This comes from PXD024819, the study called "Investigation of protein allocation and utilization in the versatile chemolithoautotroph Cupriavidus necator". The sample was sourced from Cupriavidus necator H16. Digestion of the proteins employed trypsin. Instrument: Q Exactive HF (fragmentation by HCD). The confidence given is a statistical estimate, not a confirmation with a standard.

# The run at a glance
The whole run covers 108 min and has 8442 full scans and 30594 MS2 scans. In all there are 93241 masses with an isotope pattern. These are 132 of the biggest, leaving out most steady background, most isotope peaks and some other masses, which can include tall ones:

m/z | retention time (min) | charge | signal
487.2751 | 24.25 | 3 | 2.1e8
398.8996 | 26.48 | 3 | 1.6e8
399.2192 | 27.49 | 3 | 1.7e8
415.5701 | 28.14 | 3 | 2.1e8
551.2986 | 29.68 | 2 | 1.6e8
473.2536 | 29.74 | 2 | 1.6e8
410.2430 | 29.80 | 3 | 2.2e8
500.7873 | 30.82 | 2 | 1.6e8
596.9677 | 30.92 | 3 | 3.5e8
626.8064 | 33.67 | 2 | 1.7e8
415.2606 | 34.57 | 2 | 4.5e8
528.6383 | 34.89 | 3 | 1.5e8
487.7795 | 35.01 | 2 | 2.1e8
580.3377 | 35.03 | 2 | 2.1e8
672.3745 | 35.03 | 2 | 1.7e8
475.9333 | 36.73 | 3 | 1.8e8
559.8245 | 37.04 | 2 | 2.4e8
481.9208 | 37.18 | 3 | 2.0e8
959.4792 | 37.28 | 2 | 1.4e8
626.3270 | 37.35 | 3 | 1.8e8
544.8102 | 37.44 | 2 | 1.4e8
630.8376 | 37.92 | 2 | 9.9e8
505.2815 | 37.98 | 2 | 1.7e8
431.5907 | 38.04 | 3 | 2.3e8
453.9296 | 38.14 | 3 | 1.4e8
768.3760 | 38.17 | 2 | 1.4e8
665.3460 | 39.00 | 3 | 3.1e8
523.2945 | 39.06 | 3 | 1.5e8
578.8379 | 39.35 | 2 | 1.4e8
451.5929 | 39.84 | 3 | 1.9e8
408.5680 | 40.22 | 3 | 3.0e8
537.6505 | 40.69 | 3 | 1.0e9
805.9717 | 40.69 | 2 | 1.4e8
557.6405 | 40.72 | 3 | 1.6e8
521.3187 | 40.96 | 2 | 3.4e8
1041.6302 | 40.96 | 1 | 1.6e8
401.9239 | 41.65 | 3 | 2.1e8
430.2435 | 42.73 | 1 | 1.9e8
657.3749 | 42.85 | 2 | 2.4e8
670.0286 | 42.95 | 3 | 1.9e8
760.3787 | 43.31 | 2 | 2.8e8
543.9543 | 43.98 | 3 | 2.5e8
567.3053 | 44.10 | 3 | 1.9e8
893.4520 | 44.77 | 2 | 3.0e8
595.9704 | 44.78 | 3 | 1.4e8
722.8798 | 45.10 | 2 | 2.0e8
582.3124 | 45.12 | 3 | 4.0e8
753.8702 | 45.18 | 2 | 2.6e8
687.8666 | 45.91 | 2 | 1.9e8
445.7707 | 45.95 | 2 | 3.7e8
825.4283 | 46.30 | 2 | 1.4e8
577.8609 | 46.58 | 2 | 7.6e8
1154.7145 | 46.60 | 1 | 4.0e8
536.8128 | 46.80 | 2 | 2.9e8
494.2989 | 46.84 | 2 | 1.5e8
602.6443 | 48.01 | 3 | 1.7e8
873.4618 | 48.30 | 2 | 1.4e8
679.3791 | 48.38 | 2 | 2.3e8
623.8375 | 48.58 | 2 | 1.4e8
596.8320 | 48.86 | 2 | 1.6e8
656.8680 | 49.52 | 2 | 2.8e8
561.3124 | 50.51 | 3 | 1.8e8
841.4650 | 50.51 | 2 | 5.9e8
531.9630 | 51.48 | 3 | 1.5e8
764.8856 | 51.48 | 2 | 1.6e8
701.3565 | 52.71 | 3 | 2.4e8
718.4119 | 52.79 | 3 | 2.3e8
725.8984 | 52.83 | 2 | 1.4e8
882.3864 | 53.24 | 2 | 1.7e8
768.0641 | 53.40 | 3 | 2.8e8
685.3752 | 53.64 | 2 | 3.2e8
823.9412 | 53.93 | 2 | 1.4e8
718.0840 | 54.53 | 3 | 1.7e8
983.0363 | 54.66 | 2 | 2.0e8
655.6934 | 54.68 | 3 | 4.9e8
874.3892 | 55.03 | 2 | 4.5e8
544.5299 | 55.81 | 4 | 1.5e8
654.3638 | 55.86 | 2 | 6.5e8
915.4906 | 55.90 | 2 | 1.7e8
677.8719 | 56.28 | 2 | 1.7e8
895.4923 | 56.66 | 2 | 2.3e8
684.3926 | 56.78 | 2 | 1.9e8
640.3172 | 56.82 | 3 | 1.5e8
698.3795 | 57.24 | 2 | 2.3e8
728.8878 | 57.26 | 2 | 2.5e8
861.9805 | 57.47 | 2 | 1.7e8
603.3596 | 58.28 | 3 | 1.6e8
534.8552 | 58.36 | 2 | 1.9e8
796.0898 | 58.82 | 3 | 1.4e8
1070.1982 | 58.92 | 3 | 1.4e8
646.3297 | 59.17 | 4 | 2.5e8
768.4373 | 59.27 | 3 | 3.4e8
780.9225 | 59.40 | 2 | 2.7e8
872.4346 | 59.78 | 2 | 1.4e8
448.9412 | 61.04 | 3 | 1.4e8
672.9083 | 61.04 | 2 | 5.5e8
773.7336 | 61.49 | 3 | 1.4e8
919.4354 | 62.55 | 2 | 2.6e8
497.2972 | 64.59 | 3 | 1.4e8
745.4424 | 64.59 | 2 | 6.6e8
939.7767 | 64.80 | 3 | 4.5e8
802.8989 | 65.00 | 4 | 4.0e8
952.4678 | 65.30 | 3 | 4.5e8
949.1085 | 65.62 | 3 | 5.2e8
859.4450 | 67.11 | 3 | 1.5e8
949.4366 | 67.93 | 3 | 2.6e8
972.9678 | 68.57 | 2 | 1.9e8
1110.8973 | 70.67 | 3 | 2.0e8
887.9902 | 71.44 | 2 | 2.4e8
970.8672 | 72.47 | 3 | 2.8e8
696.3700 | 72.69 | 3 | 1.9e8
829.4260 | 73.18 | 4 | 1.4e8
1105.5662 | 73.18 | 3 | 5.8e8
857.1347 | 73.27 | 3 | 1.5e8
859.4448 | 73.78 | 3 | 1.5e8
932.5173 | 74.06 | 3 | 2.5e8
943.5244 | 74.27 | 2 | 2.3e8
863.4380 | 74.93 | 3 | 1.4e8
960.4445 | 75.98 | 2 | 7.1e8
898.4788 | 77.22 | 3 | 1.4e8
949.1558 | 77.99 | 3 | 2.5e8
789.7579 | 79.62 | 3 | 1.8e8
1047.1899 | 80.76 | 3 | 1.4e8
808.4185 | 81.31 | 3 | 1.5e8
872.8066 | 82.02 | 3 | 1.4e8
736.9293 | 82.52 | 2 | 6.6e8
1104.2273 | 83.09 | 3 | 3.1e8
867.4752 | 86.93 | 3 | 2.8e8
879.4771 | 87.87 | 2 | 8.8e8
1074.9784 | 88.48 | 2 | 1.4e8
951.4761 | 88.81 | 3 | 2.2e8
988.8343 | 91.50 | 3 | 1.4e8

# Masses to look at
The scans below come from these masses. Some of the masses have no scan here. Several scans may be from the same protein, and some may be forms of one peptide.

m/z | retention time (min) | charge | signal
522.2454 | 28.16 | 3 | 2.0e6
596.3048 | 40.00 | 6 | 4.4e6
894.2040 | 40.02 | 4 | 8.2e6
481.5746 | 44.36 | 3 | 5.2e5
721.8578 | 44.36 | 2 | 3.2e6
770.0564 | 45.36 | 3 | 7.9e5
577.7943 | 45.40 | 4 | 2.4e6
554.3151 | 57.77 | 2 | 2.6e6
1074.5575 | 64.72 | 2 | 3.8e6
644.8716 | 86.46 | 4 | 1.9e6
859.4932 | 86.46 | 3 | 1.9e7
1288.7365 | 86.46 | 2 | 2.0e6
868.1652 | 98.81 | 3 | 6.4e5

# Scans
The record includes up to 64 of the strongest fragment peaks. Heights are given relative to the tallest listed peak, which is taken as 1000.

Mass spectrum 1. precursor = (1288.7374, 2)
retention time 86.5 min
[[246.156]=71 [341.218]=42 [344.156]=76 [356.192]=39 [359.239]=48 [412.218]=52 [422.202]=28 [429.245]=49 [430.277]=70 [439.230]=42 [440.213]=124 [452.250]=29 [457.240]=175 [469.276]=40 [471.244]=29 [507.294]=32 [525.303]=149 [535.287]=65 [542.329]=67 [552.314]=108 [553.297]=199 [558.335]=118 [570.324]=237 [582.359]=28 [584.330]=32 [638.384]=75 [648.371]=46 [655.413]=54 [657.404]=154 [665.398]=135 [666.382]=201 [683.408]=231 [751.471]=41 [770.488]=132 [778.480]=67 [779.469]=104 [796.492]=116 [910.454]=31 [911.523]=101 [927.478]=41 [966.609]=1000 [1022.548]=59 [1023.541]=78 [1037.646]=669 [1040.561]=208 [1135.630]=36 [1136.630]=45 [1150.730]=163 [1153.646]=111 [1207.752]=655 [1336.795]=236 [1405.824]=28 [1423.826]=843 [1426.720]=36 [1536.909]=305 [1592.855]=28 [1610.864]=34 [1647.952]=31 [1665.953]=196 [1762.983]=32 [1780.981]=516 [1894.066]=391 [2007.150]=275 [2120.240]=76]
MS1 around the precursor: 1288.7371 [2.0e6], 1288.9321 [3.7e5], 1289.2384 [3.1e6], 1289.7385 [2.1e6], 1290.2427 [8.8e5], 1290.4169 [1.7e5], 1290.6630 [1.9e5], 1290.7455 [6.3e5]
Matches:
- TGANLLLLDEISEGLAPVIVQALAR, confident, 99%
Fragment matches:
y2 246.156
y3 359.239
y4 430.277
y5 558.335
y6 657.404
y7 770.488
y9 966.609
y10 1037.646
y11 1150.730
y12 1207.752
y13 1336.795
y14 1423.826
y15 1536.909
y16 1665.953
y17 1780.981
y18 1894.066
y19 2007.150
y20 2120.240
b4 344.156
b5 457.240
b6 570.324
b7 683.408
b8 796.492
b9 911.523
b10 1040.561
b11 1153.646
b16 1610.864
y14-H2O 1405.824
y16-H2O 1647.952
y17-H2O 1762.983
b5-H2O 439.230
b5-NH3 440.213
b6-H2O 552.314
b6-NH3 553.297
b7-H2O 665.398
b7-NH3 666.382
b8-H2O 778.480
b8-NH3 779.469
b10-H2O 1022.548
b10-NH3 1023.541
b11-H2O 1135.630
b16-H2O 1592.855
a5 429.245
a6 542.329
a7 655.413
internal NLL 341.218
internal GANL 356.192
internal LLDE 471.244
b11-H2O M+1 1136.630

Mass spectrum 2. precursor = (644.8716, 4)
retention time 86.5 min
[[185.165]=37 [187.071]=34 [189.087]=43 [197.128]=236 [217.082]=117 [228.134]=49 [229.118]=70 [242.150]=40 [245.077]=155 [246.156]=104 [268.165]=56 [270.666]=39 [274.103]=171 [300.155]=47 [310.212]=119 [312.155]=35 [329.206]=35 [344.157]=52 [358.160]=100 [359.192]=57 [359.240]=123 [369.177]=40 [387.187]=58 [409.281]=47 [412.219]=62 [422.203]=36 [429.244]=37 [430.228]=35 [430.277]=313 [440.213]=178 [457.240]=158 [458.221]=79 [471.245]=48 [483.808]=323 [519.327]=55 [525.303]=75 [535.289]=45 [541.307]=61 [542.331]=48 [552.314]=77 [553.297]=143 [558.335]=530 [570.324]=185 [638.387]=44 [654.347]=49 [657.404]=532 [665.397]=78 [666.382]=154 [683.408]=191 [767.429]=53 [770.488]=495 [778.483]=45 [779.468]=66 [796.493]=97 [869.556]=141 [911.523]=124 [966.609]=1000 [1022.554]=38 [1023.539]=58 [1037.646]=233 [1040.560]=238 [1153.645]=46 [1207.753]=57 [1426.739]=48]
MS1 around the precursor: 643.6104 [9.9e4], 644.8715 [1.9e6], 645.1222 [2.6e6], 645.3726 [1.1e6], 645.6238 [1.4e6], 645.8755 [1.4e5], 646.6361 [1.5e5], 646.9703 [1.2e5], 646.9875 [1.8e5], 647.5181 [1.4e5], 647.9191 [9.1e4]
The same neutral mass as scan 1, in a different charge state and at about the same time. Shared peaks include scan 1's y3, y4, y5, y6, y7, y9, y10 and y12.
Matches:
- TGANLLLLDEISEGLAPVIVQALAR, confident, 99%
Fragment matches:
y2 246.156
y3 359.240
y4 430.277
y5 558.335
y6 657.404
y6^2+ 329.206
y7 770.488
y8 869.556
y9 966.609
y9^2+ 483.808
y10 1037.646
y10^2+ 519.327
y12 1207.753
b4 344.157
b5 457.240
b6 570.324
b7 683.408
b8 796.493
b9 911.523
b10 1040.560
b11 1153.645
b14 1426.739
y5-NH3 541.307
b5-NH3 440.213
b6-H2O 552.314
b6-NH3 553.297
b7-H2O 665.397
b7-NH3 666.382
b8-H2O 778.483
b8-NH3 779.468
b10-H2O 1022.554
b10-NH3 1023.539
a5 429.244
a6 542.331
internal EG 187.071
internal SE-CO 189.087
internal PV 197.128
internal SE 217.082
internal NL 228.134
internal LD 229.118
internal GLA 242.150
internal DE 245.077
internal APV 268.165
internal SEG 274.103
internal EGL 300.155
internal PVI 310.212
internal LDE 358.160
internal ISEG 387.187
internal PVIV 409.281
internal LLDE 471.245

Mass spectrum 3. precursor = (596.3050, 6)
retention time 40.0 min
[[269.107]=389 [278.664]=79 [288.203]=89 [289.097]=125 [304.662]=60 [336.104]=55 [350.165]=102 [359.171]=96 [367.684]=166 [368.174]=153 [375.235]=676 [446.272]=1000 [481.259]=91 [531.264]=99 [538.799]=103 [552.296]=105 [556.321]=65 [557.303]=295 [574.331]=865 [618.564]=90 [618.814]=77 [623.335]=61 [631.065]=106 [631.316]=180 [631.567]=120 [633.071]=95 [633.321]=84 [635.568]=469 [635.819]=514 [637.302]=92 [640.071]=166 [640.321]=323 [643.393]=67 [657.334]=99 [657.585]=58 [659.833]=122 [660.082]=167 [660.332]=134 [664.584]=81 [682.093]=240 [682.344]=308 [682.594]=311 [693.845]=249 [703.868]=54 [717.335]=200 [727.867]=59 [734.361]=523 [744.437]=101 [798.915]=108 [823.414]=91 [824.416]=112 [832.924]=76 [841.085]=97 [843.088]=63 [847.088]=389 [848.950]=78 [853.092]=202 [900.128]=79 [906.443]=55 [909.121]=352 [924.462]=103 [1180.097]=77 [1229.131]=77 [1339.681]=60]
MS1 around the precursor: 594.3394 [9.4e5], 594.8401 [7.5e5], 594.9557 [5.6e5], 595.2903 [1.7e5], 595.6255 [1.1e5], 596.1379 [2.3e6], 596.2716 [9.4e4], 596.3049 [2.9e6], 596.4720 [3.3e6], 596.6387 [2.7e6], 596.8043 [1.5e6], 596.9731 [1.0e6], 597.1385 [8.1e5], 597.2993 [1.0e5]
Matches:
- HMVLAAAETHPDIPIVLHQDHGSSPAIC[Carbamidomethyl]QASIR via the M+1 peak, confident, 99%
Fragment matches:
y2 288.203
y3 375.235
y4 446.272
y5 574.331
y6 734.361
y6^2+ 367.684
b2 269.107
b3 368.174
b4 481.259
b5 552.296
b6 623.335
b8 823.414
b9 924.462
b10^2+ 531.264
b12^2+ 637.302
b13^2+ 693.845
b15^2+ 798.915
b24^3+ 853.092
b26^3+ 909.121
y5-H2O 556.321
y5-NH3 557.303
y5-H2O^2+ 278.664
y6-NH3 717.335
y6-NH3^2+ 359.171
b3-H2O 350.165
b9-H2O 906.443
internal C[Carbamidomethyl]Q 289.097
b8 M+1 824.416

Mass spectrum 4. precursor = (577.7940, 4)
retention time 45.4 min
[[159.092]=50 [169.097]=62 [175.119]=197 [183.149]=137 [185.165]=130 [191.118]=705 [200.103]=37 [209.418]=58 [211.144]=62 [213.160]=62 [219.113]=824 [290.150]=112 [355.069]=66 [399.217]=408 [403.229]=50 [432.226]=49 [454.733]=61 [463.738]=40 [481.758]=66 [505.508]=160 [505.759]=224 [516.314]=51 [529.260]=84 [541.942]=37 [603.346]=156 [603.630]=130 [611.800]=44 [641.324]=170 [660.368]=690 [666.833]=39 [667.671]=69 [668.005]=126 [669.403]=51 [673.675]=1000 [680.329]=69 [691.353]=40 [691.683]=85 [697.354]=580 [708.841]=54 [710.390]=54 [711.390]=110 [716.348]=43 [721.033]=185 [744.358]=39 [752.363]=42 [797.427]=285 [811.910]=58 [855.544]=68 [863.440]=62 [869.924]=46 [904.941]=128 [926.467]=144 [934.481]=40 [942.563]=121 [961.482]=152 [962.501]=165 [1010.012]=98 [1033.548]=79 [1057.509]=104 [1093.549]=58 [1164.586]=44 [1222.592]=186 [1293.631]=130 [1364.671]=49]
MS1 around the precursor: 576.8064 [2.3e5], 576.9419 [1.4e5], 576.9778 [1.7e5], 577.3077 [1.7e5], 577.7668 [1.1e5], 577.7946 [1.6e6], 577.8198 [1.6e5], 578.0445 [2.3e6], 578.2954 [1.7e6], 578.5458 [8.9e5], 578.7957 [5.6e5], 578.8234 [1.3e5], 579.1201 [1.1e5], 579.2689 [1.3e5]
Matches:
- FAAPLADRFYVMEHGSIVER, confident, 99%
Fragment matches:
y1 175.119
y3 403.229
y4 516.314
y5 603.346
y6 660.368
y7 797.427
y7^2+ 399.217
y8 926.467
y8^2+ 463.738
y9 1057.509
y9^2+ 529.260
y13^2+ 811.910
y15^2+ 904.941
y15^3+ 603.630
y16^2+ 961.482
y16^3+ 641.324
y17^2+ 1010.012
y17^3+ 673.675
y17^4+ 505.508
y18^3+ 697.354
y19^3+ 721.033
b2 219.113
b3 290.150
y8-H2O^2+ 454.733
b12-H2O 1364.671
a2 191.118
internal AP 169.097
internal PL-CO 183.149
internal IV-CO 185.165
internal PL 211.144
internal IV 213.160
y17^4+ M+1 505.759

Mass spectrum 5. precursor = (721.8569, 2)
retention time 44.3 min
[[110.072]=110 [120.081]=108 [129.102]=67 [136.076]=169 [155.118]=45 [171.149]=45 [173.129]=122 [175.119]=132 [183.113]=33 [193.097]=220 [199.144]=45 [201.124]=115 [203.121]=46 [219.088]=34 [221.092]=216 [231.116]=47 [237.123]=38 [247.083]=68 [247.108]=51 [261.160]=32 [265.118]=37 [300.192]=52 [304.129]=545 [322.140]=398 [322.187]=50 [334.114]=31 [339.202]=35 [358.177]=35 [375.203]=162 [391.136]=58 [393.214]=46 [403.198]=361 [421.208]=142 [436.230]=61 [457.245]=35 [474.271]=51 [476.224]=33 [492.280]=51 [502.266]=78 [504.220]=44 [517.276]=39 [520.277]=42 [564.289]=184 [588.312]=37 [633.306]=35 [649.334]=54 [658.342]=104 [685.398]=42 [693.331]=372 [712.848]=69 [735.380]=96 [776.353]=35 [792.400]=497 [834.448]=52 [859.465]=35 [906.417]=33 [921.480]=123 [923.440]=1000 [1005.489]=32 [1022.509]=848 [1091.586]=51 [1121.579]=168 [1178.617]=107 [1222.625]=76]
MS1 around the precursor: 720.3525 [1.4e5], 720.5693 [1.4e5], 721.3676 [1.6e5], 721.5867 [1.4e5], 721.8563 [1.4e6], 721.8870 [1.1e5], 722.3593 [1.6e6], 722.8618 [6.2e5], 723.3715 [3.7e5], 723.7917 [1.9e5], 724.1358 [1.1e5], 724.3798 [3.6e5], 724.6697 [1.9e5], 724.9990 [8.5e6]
Matches:
- GYTVVMVEQNFR, confident, 99%
Fragment matches:
y1 175.119
y2 322.187
y3 436.230
y4 564.289
y5 693.331
y6 792.400
y7 923.440
y8 1022.509
y9 1121.579
y10 1222.625
b2 221.092
b3 322.140
b4 421.208
b5 520.277
y7-NH3 906.417
y8-NH3 1005.489
b3-H2O 304.129
b4-H2O 403.198
b5-H2O 502.266
b6-H2O 633.306
a2 193.097
a4 393.214
a5 492.280
precursor-H2O^2+ 712.848
internal VV-CO 171.149
internal TV-CO 173.129
internal TV-H2O 183.113
internal VV 199.144
internal TV 201.124
internal VM-CO 203.121
internal VM 231.116
internal YT-CO 237.123
internal YT-H2O 247.108
internal YT 265.118
internal TVV 300.192
F immonium 120.081
Y immonium 136.076

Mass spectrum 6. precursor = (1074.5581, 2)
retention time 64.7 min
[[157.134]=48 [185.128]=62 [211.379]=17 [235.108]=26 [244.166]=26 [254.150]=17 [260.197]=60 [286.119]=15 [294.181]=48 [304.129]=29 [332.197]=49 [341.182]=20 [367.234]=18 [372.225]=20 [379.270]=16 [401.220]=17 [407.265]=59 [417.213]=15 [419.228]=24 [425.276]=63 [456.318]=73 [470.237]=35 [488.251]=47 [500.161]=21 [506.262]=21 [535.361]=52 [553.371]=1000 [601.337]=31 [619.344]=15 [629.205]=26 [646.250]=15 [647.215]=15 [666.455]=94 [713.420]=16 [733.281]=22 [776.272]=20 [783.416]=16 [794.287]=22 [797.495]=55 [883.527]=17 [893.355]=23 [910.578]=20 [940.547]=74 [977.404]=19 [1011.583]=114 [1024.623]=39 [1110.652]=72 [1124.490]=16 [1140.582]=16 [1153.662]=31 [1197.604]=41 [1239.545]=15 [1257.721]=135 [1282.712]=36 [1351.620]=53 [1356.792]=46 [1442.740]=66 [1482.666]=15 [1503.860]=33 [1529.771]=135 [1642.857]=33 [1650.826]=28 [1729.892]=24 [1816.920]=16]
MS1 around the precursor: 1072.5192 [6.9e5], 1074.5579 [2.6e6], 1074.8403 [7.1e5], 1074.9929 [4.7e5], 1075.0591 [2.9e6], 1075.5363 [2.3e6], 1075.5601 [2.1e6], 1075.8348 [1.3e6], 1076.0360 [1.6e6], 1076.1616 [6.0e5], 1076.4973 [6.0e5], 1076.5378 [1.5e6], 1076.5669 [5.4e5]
Matches:
- AIFSSLSC[Carbamidomethyl]EENLMLPPVLK, confident, 99%
Fragment matches:
y2 260.197
y4 456.318
y5 553.371
y6 666.455
y7 797.495
y8 910.578
y9 1024.623
y10 1153.662
y11 1282.712
y12 1442.740
y13 1529.771
y14 1642.857
y15 1729.892
y16 1816.920
b2 185.128
b3 332.197
b4 419.228
b5 506.262
b6 619.344
b10 1124.490
b12 1351.620
b13 1482.666
b4-H2O 401.220
b5-H2O 488.251
b6-H2O 601.337
a2 157.134
internal FS 235.108
internal PPV 294.181
internal LPPV 407.265

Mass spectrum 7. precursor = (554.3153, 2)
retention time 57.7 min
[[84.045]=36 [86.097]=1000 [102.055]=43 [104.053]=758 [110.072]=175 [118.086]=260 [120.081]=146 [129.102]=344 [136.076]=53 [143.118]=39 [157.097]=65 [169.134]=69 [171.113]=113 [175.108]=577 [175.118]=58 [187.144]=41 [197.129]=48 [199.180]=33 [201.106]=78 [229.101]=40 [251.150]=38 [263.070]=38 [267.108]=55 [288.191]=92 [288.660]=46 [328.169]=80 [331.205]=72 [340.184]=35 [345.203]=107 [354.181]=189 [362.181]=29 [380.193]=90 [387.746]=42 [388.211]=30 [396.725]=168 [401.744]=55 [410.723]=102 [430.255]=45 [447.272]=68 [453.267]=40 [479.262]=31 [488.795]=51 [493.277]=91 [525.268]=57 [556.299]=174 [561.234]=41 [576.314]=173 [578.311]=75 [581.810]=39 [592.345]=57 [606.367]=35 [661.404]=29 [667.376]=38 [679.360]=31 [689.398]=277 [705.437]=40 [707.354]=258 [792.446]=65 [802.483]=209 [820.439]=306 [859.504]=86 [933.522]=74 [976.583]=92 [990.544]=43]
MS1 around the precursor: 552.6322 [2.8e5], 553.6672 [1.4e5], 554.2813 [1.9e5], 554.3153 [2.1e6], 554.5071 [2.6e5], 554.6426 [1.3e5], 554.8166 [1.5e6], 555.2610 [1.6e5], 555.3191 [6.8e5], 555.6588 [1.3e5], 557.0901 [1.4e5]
Matches:
- MPVLHELLGV, confident, 99%
Fragment matches:
y1 118.086
y2 175.108
y3 288.191
y6 667.376
y9 976.583
y9^2+ 488.795
b2 229.101
b3 328.169
b5 578.311
b6 707.354
b6^2+ 354.181
b7 820.439
b7^2+ 410.723
b8 933.522
b9 990.544
y2-H2O 157.097
a2 201.106
a6 679.360
a7 792.446
internal LG-CO 143.118
internal PV-CO 169.134
internal LG 171.113
internal PV 197.129
internal LH 251.150
internal HE 267.108
internal LHE-H2O 362.181
internal LHE 380.193
internal PVLH 447.272
internal VLHE 479.262
internal LHEL 493.277
internal PVLHE 576.314
internal PVLHEL 689.398
E-H2O immonium 84.045
L/I immonium 86.097
E immonium 102.055
M immonium 104.053
H immonium 110.072

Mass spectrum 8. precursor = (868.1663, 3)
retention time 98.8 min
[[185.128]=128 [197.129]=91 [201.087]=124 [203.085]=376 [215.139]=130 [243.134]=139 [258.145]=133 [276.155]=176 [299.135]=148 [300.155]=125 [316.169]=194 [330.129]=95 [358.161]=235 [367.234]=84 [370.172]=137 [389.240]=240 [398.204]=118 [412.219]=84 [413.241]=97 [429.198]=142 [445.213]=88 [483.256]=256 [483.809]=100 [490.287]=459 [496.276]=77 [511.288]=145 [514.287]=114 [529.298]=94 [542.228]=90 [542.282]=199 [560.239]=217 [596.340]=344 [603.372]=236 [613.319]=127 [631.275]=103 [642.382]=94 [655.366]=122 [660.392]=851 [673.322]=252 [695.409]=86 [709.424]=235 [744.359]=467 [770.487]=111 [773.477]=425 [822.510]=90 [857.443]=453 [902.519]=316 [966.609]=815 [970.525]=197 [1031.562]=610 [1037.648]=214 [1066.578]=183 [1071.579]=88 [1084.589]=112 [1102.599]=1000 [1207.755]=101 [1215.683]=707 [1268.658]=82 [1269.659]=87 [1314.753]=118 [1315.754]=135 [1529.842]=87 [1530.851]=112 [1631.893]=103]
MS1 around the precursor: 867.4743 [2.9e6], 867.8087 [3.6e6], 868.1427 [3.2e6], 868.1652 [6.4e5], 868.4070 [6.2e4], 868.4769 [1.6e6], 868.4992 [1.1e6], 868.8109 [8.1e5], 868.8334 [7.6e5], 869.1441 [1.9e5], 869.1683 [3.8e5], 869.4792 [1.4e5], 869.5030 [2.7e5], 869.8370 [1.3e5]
Matches:
- [Delta:H(2)C(2)]-TGANLLLLDEISEGLAPVIVQALAR, unlikely, 35%
Fragment matches:
y7 770.487
y9 966.609
y9^2+ 483.809
y10 1037.648
y12 1207.755
b4 370.172
b5 483.256
b6 596.340
b7 709.424
b8 822.510
b10 1066.578
y13-NH3^2+ 660.392
internal EGL 300.155
internal LDE 358.161

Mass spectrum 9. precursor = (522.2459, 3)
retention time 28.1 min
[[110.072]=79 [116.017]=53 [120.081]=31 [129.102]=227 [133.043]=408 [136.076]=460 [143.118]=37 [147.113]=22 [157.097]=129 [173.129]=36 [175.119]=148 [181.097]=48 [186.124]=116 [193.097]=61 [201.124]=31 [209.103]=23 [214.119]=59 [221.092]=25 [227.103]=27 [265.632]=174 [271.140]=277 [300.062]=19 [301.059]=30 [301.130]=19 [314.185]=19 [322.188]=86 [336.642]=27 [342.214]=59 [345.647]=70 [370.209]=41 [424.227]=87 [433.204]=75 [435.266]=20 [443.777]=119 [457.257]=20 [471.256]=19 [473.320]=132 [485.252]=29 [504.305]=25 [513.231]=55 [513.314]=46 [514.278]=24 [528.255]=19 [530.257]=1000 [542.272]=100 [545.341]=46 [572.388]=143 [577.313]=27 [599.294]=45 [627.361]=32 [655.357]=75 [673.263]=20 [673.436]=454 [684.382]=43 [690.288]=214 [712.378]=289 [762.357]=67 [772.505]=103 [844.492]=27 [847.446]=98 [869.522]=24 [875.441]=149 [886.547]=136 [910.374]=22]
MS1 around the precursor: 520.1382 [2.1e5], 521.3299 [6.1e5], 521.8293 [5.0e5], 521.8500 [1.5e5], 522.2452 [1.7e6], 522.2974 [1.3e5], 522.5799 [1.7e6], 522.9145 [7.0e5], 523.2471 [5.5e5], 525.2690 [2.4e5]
Matches:
- IAHYGIGYC[Carbamidomethyl]PEER, confident, 99%
Fragment matches:
y1 175.119
y3 433.204
y4 530.257
y4^2+ 265.632
y5 690.288
y5^2+ 345.647
y7 910.374
b3 322.188
b4 485.252
b5 542.272
b6 655.357
b7 712.378
b8 875.441
y4-NH3 513.231
y5-NH3 673.263
y5-H2O^2+ 336.642
a4 457.257
a5 514.278
a6 627.361
a7 684.382
a8 847.446
internal YG-CO 193.097
internal AH 209.103
internal YG 221.092
internal PE 227.103
internal HY 301.130
H immonium 110.072
C(cam) immonium 133.043
Y immonium 136.076

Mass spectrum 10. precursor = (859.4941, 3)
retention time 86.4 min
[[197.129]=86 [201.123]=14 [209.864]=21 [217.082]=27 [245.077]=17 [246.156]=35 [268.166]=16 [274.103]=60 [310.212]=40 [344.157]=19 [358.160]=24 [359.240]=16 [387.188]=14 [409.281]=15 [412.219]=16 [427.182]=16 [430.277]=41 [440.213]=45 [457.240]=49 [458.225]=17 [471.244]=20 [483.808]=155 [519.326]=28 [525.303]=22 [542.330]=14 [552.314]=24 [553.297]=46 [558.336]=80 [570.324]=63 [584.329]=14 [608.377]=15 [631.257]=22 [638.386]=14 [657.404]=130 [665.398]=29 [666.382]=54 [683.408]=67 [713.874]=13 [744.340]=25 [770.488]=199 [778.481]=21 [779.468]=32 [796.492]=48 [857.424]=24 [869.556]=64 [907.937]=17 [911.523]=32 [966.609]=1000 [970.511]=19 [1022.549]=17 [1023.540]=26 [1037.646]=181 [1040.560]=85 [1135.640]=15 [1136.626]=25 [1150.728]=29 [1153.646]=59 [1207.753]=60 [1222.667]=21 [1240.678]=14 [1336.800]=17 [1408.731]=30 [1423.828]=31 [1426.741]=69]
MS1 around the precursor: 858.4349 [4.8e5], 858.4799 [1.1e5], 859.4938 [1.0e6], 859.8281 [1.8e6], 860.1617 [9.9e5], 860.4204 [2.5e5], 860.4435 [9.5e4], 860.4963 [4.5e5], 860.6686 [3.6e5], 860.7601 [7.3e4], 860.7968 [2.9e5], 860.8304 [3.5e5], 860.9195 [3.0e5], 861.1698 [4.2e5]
Same neutral mass as scan 1, in a different charge state and at about the same time. The peaks in common include scan 1's y6, y7, y9, y10, y11, y12, y13 and y14.
Matches:
- TGANLLLLDEISEGLAPVIVQALAR, confident, 99%
Fragment matches:
y2 246.156
y3 359.240
y4 430.277
y5 558.336
y6 657.404
y7 770.488
y8 869.556
y9 966.609
y9^2+ 483.808
y10 1037.646
y10^2+ 519.326
y11 1150.728
y12 1207.753
y13 1336.800
y14 1423.828
b4 344.157
b5 457.240
b6 570.324
b7 683.408
b8 796.492
b9 911.523
b10 1040.560
b11 1153.646
b12 1240.678
b14 1426.741
b5-NH3 440.213
b6-H2O 552.314
b6-NH3 553.297
b7-H2O 665.398
b7-NH3 666.382
b8-H2O 778.481
b8-NH3 779.468
b10-H2O 1022.549
b10-NH3 1023.540
b11-H2O 1135.640
b11-NH3 1136.626
b12-H2O 1222.667
b14-H2O 1408.731
a6 542.330
internal PV 197.129
internal IS 201.123
internal SE 217.082
internal DE 245.077
internal APV 268.166
internal SEG 274.103
internal PVI 310.212
internal LDE 358.160
internal ISEG 387.188
internal PVIV 409.281
internal LLDE 471.244
internal PVIVQA 608.377

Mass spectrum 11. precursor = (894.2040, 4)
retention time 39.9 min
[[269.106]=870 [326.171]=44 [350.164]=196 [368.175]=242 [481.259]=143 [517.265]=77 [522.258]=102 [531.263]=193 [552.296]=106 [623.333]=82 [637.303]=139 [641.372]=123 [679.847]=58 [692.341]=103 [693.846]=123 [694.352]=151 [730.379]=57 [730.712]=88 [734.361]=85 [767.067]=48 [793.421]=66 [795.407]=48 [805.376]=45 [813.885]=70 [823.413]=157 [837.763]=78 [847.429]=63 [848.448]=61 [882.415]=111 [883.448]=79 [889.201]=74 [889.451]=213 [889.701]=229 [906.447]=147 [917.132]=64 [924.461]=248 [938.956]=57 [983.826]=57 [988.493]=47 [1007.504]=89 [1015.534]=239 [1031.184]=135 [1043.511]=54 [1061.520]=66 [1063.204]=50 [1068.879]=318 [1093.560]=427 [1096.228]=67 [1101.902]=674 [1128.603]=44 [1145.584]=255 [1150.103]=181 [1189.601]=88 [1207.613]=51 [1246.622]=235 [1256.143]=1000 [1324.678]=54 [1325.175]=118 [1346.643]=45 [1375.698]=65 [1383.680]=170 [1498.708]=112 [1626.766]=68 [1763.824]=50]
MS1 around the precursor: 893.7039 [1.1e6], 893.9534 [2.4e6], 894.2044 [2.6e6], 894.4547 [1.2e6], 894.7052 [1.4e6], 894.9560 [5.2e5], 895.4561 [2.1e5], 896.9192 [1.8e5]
Matches:
- HMVLAAAETHPDIPIVLHQDHGSSPAIC[Carbamidomethyl]QASIR via the M+2 peak, confident, 99%
Fragment matches:
y6 734.361
y9 1015.534
y11 1189.601
y12 1246.622
y13 1383.680
y13^2+ 692.341
y14 1498.708
y15 1626.766
y15^2+ 813.885
y16 1763.824
y16^2+ 882.415
y17^2+ 938.956
y18^2+ 988.493
y20^2+ 1093.560
y21^2+ 1150.103
y21^3+ 767.067
y22^2+ 1207.613
y23^2+ 1256.143
y23^3+ 837.763
y24^2+ 1324.678
y24^3+ 883.448
y25^3+ 917.132
y27^3+ 983.826
y28^3+ 1007.504
y29^3+ 1031.184
y30^3+ 1068.879
y31^3+ 1101.902
y32^3+ 1145.584
b2 269.106
b3 368.175
b4 481.259
b5 552.296
b6 623.333
b8 823.413
b9 924.461
b10 1061.520
b10^2+ 531.263
b12^2+ 637.303
b13^2+ 693.846
b16^2+ 848.448
b20^3+ 730.379
y15-NH3^2+ 805.376
b3-H2O 350.164
b9-H2O 906.447
b10-H2O 1043.511
b10-H2O^2+ 522.258
precursor-H2O^4+ 889.201
precursor-NH3^4+ 889.451
internal PDI 326.171
b13^2+ M+1 694.352
b20^3+ M+1 730.712
precursor-NH3^4+ M+1 889.701
y24^2+ M+1 1325.175

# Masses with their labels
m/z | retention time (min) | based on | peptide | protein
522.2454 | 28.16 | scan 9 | IAHYGIGYC[Carbamidomethyl]PEER | ABC transporter ATP-binding protein (Q0K3X5)
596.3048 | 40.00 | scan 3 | HMVLAAAETHPDIPIVLHQDHGSSPAIC[Carbamidomethyl]QASIR via the M+1 peak | cbbAC
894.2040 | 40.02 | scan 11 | HMVLAAAETHPDIPIVLHQDHGSSPAIC[Carbamidomethyl]QASIR via the M+2 peak | cbbAC
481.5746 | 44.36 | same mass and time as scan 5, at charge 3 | GYTVVMVEQNFR | ABC transporter ATP-binding protein (Q0K3X5)
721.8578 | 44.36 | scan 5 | GYTVVMVEQNFR | ABC transporter ATP-binding protein (Q0K3X5)
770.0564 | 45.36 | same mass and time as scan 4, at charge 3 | FAAPLADRFYVMEHGSIVER | ABC transporter ATP-binding protein (Q0K3X5)
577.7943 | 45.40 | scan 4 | FAAPLADRFYVMEHGSIVER | ABC transporter ATP-binding protein (Q0K3X5)
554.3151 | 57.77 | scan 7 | MPVLHELLGV | ABC transporter ATP-binding protein (Q0K3X5)
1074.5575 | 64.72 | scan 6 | AIFSSLSC[Carbamidomethyl]EENLMLPPVLK | ABC transporter ATP-binding protein (Q0K3X5)
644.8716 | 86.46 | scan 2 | TGANLLLLDEISEGLAPVIVQALAR | ABC transporter ATP-binding protein (Q0K3X5)
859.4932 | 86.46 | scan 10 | TGANLLLLDEISEGLAPVIVQALAR | ABC transporter ATP-binding protein (Q0K3X5)
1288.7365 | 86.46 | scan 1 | TGANLLLLDEISEGLAPVIVQALAR | ABC transporter ATP-binding protein (Q0K3X5)
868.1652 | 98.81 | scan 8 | [Delta:H(2)C(2)]-TGANLLLLDEISEGLAPVIVQALAR (only a guess) | ABC transporter ATP-binding protein (Q0K3X5), if the peptide is right

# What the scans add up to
- Scans 1, 2, 4, 5, 6, 7, 9 and 10: 6 peptides of ABC transporter ATP-binding protein (H16_B0502, Q0K3X5). These scans cover residues 84-115, 162-186, 195-226 and 236-245 of its 245 residues. Scan 8 may belong here too.